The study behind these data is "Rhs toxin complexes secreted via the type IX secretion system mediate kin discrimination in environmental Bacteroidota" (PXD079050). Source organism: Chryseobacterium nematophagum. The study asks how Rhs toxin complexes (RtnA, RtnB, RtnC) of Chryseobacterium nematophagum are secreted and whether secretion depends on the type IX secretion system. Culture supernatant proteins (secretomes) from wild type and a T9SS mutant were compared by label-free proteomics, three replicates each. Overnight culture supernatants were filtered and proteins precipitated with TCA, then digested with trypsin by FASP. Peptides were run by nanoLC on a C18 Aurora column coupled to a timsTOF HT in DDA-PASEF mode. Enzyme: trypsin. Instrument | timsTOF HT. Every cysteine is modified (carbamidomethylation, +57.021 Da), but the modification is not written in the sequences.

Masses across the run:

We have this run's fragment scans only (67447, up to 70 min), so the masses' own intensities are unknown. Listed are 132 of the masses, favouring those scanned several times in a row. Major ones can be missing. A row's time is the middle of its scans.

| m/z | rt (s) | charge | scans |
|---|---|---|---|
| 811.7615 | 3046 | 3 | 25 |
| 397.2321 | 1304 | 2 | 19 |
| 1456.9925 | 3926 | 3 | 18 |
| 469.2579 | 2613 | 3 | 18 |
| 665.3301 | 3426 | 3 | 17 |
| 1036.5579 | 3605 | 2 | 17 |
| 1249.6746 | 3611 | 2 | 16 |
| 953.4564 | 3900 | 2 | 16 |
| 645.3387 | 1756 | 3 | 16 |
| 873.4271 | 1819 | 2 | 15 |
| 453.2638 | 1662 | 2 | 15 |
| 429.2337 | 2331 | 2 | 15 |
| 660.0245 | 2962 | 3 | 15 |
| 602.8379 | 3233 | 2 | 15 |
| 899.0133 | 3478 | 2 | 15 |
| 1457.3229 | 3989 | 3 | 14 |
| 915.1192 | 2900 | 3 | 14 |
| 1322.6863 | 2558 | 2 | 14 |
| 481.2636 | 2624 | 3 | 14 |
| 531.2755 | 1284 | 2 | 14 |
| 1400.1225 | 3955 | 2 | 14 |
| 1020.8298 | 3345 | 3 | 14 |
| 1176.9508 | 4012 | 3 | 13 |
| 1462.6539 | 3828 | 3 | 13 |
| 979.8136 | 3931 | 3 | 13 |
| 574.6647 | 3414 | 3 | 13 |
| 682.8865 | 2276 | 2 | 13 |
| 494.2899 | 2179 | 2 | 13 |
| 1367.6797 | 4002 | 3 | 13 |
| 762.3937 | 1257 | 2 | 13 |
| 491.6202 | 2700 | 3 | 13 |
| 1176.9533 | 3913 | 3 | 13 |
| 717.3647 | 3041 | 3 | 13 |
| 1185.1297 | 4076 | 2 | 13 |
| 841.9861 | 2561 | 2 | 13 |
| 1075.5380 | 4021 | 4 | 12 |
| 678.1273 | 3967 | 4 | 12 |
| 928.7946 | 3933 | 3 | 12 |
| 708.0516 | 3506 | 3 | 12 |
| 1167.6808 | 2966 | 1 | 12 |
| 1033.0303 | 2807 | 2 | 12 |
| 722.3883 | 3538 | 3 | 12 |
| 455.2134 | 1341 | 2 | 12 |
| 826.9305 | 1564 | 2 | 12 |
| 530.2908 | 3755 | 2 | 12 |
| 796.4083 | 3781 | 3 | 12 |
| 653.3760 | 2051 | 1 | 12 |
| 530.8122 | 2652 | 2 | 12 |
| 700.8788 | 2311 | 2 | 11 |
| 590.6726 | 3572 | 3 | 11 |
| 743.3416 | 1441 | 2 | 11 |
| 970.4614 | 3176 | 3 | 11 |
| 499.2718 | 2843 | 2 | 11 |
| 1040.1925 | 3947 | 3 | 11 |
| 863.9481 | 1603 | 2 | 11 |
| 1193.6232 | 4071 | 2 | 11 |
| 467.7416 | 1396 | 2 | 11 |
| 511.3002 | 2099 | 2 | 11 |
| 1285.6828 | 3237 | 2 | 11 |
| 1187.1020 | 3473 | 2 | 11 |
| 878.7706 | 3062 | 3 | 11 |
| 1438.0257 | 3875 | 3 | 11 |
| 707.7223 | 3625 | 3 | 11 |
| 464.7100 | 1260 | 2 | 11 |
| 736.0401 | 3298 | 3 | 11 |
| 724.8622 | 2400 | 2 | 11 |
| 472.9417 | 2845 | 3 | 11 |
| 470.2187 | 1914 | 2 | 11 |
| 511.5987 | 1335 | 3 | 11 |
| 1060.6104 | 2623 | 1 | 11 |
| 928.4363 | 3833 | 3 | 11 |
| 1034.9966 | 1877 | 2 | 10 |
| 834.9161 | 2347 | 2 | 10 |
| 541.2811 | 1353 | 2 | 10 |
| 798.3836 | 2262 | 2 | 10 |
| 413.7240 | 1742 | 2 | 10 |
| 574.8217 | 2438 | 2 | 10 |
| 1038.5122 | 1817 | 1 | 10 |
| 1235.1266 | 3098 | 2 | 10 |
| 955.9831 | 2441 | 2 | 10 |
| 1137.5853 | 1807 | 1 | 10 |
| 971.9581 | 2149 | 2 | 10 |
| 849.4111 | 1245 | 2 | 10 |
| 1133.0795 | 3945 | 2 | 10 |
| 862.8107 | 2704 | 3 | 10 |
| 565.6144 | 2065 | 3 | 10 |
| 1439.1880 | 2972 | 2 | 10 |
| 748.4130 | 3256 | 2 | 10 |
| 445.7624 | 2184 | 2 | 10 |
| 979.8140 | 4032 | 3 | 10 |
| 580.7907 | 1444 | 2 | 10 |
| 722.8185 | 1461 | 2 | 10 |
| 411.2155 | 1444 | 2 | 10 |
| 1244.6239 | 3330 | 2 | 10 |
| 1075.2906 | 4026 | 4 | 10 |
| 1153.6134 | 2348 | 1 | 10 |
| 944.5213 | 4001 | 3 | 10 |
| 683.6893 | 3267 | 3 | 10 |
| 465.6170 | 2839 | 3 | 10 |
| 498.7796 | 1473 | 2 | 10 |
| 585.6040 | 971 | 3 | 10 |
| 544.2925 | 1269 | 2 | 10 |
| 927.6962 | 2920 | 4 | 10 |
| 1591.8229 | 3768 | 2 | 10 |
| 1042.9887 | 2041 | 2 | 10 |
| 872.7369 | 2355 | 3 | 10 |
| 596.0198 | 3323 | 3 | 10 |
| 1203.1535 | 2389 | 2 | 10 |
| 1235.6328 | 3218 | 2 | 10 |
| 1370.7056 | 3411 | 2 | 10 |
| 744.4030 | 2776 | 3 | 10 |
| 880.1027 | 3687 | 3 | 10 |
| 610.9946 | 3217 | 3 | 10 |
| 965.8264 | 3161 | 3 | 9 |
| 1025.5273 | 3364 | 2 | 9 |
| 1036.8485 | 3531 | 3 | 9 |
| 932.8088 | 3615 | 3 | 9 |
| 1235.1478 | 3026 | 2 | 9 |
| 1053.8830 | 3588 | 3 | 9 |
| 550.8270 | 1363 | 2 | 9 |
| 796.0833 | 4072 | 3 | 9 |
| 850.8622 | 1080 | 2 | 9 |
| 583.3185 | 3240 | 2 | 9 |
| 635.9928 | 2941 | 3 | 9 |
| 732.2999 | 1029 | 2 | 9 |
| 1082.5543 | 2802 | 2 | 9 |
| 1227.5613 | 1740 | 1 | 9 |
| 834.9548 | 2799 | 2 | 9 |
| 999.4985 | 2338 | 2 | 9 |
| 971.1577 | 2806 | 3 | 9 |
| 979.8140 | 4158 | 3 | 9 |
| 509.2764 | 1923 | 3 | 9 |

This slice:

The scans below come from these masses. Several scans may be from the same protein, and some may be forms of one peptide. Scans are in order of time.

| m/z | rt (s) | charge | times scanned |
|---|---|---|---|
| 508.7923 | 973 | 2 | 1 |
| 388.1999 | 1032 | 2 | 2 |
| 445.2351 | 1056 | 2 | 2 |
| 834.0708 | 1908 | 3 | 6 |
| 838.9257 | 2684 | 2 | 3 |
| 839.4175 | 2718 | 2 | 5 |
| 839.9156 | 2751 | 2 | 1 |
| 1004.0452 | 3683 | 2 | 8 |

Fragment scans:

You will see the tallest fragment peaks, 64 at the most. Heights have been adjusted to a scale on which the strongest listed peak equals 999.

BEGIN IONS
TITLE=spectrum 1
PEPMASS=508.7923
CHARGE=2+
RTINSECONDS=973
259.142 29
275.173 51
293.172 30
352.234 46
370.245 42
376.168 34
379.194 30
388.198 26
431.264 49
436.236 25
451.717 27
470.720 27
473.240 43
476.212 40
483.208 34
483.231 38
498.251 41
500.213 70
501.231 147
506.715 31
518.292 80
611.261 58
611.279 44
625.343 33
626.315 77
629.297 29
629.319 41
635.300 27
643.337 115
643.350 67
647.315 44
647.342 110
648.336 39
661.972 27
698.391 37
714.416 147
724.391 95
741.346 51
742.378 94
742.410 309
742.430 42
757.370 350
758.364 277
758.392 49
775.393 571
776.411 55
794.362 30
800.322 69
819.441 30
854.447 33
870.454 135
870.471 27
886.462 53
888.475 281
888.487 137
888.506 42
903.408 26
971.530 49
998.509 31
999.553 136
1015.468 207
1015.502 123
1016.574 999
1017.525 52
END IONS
Annotation:
m/z 1016.574: precursor
m/z 775.393: y7
m/z 757.370: y7-H2O
m/z 742.410: b7
m/z 888.475: y8
m/z 758.364: y7-NH3
m/z 714.416: a7
m/z 643.337: b6
m/z 647.342: y6
m/z 724.391: b7-H2O
m/z 518.292: y5
m/z 626.315: b6-NH3
m/z 275.173: y2
m/z 431.264: y4
m/z 352.234: b3-H2O
m/z 370.245: b3
m/z 629.319: y6-H2O
m/z 379.194: y7-H2O^2
m/z 870.471: b8
m/z 388.198: y7^2
m/z 436.236: y8-NH3^2
Peptide call: KIQESGVQK
Est. probability: 99%
From: Alpha/beta hydrolase (D1632_03905, A0A3M7LG72)

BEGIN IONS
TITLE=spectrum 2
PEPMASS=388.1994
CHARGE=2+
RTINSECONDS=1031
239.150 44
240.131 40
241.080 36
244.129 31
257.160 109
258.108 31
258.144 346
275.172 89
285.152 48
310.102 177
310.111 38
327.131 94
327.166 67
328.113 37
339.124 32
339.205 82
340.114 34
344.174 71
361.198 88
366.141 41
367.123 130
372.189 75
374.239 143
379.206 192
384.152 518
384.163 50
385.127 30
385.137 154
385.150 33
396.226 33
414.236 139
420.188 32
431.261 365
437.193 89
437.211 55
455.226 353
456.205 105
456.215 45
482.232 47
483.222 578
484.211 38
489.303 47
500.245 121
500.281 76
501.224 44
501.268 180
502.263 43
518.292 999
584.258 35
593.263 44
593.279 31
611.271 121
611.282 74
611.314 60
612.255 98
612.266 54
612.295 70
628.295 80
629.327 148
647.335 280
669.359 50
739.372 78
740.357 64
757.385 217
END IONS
Against scan 1, this peptide measures about 241.19 Da lighter. Shared peaks include that scan's y2, y4, y5 and y6. Moved by the same mass: that scan's b7 to 501.224 (b5 here).
Annotation:
m/z 518.292: y5
m/z 483.222: b5-H2O
m/z 384.152: b4-H2O
m/z 431.261: y4
m/z 258.144: y2-NH3
m/z 647.335: y6
m/z 501.268: y5-NH3
m/z 385.137: b4-NH3
m/z 629.327: y6-H2O
m/z 374.239: y3
m/z 414.236: y4-NH3
m/z 257.160: y2-H2O
m/z 327.131: b3-H2O
m/z 275.172: y2
m/z 500.281: y5-H2O
m/z 372.189: internal SGVQ
m/z 611.282: b6-H2O
m/z 612.266: b6-NH3
m/z 501.224: b5
m/z 328.113: b3-NH3
m/z 241.080: b2-NH3
m/z 244.129: internal SGV
m/z 258.108: b2
Peptide call: QESGVQK
Est. probability: 99%
From: Alpha/beta hydrolase (D1632_03905, A0A3M7LG72)

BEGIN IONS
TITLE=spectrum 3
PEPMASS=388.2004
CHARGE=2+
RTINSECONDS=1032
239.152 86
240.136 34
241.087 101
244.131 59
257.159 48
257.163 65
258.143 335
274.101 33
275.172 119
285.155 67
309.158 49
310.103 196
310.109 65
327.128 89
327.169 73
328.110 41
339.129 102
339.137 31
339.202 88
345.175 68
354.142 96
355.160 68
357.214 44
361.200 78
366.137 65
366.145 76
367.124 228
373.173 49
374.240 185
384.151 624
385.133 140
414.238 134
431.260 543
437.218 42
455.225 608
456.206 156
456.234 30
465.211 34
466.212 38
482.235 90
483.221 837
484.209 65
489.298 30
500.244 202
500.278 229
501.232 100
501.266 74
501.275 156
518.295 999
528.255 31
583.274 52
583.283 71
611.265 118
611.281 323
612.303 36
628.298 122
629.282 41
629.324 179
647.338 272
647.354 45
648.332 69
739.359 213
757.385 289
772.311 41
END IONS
Same precursor as scan 2 and at about the same time. The peaks in common include scan 2's b5, y2, y3, y4, y5 and y6.
Annotation:
m/z 518.295: y5
m/z 483.221: b5-H2O
m/z 384.151: b4-H2O
m/z 431.260: y4
m/z 258.143: y2-NH3
m/z 611.281: b6-H2O
m/z 647.338: y6
m/z 374.240: y3
m/z 629.324: y6-H2O
m/z 385.133: b4-NH3
m/z 414.238: y4-NH3
m/z 275.172: y2
m/z 501.232: b5
m/z 327.128: b3-H2O
m/z 501.266: y5-NH3
m/z 285.155: internal GVQ
m/z 257.163: y2-H2O
m/z 484.209: b5-NH3
m/z 244.131: internal SGV
m/z 373.173: internal ESGV
m/z 357.214: y3-NH3
Peptide call: QESGVQK
Est. probability: 99%
From: Alpha/beta hydrolase (D1632_03905, A0A3M7LG72)

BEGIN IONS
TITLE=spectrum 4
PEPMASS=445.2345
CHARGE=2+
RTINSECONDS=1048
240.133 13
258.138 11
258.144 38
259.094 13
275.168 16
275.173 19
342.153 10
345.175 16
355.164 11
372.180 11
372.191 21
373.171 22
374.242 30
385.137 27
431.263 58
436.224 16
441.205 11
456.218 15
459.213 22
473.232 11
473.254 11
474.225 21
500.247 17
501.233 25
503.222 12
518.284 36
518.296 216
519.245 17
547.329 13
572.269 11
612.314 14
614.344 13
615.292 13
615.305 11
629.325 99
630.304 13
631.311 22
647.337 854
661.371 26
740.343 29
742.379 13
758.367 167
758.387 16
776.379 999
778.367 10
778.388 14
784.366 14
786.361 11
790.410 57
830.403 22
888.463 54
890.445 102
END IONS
Against scan 3, this peptide measures about 114.07 Da heavier. Shared peaks include that scan's y2, y3, y4, y5 and y6. Shifted by that mass: that scan's b5 to 615.292 (b6 here).
Annotation:
m/z 776.379: y7
m/z 647.337: y6
m/z 518.296: y5
m/z 758.367: y7-H2O
m/z 629.325: y6-H2O
m/z 431.263: y4
m/z 258.144: y2-NH3
m/z 374.242: y3
m/z 459.213: b4
m/z 373.171: internal ESGV
m/z 372.191: internal SGVQ
m/z 275.173: y2
m/z 436.224: precursor-H2O^2
m/z 630.304: y6-NH3
m/z 615.292: b6
m/z 259.094: internal Q(+0.98)E
m/z 441.205: b4-H2O
m/z 372.180: b3
Peptide call: IQ(+0.98)ESGVQK
Est. probability: 99%
From: Alpha/beta hydrolase (D1632_03905, A0A3M7LG72)

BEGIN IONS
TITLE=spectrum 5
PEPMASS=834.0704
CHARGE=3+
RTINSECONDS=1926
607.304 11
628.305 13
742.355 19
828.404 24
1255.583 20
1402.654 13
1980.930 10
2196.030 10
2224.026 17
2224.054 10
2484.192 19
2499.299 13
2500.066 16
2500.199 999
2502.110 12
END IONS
Annotation:
m/z 2500.199: precursor
m/z 828.404: precursor-NH3^3
m/z 1255.583: y12
m/z 628.305: y12^2
m/z 1402.654: y13
m/z 607.304: b5
m/z 2224.054: y20
m/z 1980.930: y18
m/z 2196.030: b19
Peptide call: YIDKSYIQSFPNQGHTMNASAK
Est. probability: 90%
From: Alpha/beta hydrolase (D1632_03905, A0A3M7LG72)

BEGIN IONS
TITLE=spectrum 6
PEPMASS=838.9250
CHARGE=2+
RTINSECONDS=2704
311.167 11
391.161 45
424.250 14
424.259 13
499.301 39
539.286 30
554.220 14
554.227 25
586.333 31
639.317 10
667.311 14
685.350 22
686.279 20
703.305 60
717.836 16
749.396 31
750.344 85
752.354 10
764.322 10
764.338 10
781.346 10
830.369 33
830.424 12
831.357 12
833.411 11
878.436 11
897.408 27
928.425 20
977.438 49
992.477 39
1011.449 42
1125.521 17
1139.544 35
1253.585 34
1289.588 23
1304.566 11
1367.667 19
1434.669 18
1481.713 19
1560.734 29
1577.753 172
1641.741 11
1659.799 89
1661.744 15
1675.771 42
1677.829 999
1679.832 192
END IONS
Annotation:
m/z 1577.753: y13
m/z 499.301: y4
m/z 992.477: y8
m/z 1139.544: y9
m/z 1253.585: y10
m/z 749.396: y6
m/z 586.333: y5
m/z 1560.734: y13-NH3
m/z 424.259: b4
m/z 830.424: precursor-NH3^2
m/z 311.167: b3
m/z 878.436: y7
Peptide call: VPNLNFNEYSPINR
Est. probability: 99%
From: Alpha/beta hydrolase (D1632_03905, A0A3M7LG72)

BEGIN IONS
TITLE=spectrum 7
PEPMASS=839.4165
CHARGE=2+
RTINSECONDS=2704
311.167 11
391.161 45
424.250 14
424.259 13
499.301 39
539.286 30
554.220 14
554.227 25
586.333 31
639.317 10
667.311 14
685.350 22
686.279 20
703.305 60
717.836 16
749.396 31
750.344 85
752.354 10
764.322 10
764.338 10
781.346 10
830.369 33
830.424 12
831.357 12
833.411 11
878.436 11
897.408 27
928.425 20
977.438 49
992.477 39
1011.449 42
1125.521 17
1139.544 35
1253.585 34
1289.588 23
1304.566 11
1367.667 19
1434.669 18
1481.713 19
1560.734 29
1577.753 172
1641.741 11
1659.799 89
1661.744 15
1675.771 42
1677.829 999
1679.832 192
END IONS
Compared with scan 6, the neutral mass is about 0.98 Da heavier. The peaks in common include that scan's b3, b4, y4, y5, y6, y7, y8 and y9.
Annotation:
m/z 1677.829: precursor
m/z 499.301: y4
m/z 992.477: y8
m/z 1139.544: y9
m/z 749.396: y6
m/z 586.333: y5
m/z 539.286: b5
m/z 1560.734: y13-H2O
m/z 1481.713: y12
m/z 1367.667: y11
m/z 424.259: b4
m/z 830.424: precursor-H2O^2
m/z 311.167: b3
m/z 878.436: y7
Peptide call: VPNLN(+0.98)FNEYSPINR
Est. probability: 85%
From: Alpha/beta hydrolase (D1632_03905, A0A3M7LG72)

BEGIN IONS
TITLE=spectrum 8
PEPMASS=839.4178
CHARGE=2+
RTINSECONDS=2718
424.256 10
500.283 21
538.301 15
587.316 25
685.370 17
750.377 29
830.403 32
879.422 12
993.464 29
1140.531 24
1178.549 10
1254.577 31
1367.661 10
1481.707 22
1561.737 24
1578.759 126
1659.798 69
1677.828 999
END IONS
Same precursor as scan 7 and at about the same time. A modification may sit on another residue here, which would move the fragments between the two sites. Shared peaks include that scan's b4, y11 and y12.
Annotation:
m/z 1677.828: precursor
m/z 1578.759: y13
m/z 830.403: precursor-H2O^2
m/z 1254.577: y10
m/z 750.377: y6
m/z 993.464: y8
m/z 587.316: y5
m/z 1561.737: y13-NH3
m/z 1140.531: y9
m/z 1481.707: y12
m/z 500.283: y4
m/z 685.370: b6
m/z 538.301: b5
m/z 879.422: y7
m/z 424.256: b4
m/z 1178.549: b10
m/z 1367.661: y11
Peptide call: VPNLNFNEYSPIN(+0.98)R
Est. probability: 95%
From: Alpha/beta hydrolase (D1632_03905, A0A3M7LG72)

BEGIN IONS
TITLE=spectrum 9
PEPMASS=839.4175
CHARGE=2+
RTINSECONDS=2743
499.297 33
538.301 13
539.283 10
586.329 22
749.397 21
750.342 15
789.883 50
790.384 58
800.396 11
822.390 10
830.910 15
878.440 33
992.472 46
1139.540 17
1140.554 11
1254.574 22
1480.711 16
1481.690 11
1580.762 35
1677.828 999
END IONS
Same precursor as scan 7. Recurring here: that scan's b5, y4, y5, y6, y7, y8, y9 and y12.
Annotation:
m/z 1677.828: precursor
m/z 790.384: y13^2 M+1
m/z 789.883: y13^2
m/z 992.472: y8
m/z 878.440: y7
m/z 499.297: y4
m/z 586.329: y5
m/z 1254.574: y10
m/z 749.397: y6
m/z 1139.540: y9
m/z 830.910: precursor-NH3^2
m/z 1481.690: y12
m/z 800.396: b7
m/z 539.283: b5
Peptide call: VPNLN(+0.98)FNEYSPINR
Est. probability: 95%
From: Alpha/beta hydrolase (D1632_03905, A0A3M7LG72)

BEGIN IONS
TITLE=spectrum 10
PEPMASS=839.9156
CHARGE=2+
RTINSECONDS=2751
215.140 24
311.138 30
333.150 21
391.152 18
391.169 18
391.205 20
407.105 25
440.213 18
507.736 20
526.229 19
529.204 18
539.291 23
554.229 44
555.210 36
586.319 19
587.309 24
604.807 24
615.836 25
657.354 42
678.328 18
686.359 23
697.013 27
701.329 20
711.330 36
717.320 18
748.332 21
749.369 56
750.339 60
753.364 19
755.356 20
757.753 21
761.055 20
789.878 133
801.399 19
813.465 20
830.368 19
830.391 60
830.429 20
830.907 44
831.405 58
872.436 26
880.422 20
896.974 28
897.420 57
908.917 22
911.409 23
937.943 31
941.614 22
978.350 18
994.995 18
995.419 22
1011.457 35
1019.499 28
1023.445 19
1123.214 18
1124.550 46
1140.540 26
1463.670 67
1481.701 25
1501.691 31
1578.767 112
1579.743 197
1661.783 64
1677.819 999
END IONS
Annotation: no assignments
Peptide call: unassigned

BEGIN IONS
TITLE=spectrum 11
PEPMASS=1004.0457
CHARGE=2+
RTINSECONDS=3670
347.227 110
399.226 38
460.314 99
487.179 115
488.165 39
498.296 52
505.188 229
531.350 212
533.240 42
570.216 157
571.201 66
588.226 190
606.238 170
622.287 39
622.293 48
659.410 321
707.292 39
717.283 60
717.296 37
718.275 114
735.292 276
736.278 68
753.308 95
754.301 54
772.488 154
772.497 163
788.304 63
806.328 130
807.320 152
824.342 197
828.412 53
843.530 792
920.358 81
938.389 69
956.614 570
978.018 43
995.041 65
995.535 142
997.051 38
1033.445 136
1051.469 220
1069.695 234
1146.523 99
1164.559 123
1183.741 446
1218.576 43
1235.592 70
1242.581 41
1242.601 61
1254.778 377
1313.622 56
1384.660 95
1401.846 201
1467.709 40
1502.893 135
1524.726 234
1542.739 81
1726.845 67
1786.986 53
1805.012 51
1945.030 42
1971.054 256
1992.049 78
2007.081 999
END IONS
Annotation:
m/z 2007.081: precursor
m/z 843.530: y8
m/z 956.614: y9
m/z 1183.741: y11
m/z 1254.778: y12
m/z 659.410: y6
m/z 735.292: b7-H2O
m/z 1069.695: y10
m/z 505.188: b5
m/z 1051.469: b10
m/z 531.350: y5
m/z 1401.846: y13
m/z 824.342: b8
m/z 588.226: b6-H2O
m/z 606.238: b6
m/z 772.497: y7
m/z 807.320: b8-NH3
m/z 995.535: precursor-NH3^2
m/z 1502.893: y14
m/z 806.328: b8-H2O
m/z 1164.559: b11
m/z 487.179: b5-H2O
m/z 347.227: y3
m/z 460.314: y4
m/z 753.308: b7
m/z 1235.592: b12
m/z 938.389: b9
m/z 736.278: b7-NH3
m/z 995.041: precursor-H2O^2
m/z 1805.012: y17
m/z 488.165: b5-NH3
Peptide call: SDSNTTFANLIALQALTVK
Est. probability: 99%
From: Alpha/beta hydrolase (D1632_03905, A0A3M7LG72)

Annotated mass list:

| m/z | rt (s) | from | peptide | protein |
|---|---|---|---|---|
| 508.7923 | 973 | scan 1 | KIQESGVQK | Alpha/beta hydrolase (A0A3M7LG72) |
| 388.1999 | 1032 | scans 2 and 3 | QESGVQK | Alpha/beta hydrolase (A0A3M7LG72) |
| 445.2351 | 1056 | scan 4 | IQ(+0.98)ESGVQK | Alpha/beta hydrolase (A0A3M7LG72) |
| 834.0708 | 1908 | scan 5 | YIDKSYIQSFPNQGHTMNASAK | Alpha/beta hydrolase (A0A3M7LG72) |
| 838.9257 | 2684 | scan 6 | VPNLNFNEYSPINR | Alpha/beta hydrolase (A0A3M7LG72) |
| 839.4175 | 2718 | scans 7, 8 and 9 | VPNLNFNEYSPIN(+0.98)R | Alpha/beta hydrolase (A0A3M7LG72) |
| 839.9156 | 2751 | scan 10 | unknown | - |
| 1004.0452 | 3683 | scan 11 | SDSNTTFANLIALQALTVK | Alpha/beta hydrolase (A0A3M7LG72) |

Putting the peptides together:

- Scans 1, 2, 3, 4, 5, 6, 7, 8, 9 and 11: 6 peptides of Alpha/beta hydrolase (D1632_03905, A0A3M7LG72). These scans cover residues 205-237 and 272-302 of its 315 residues.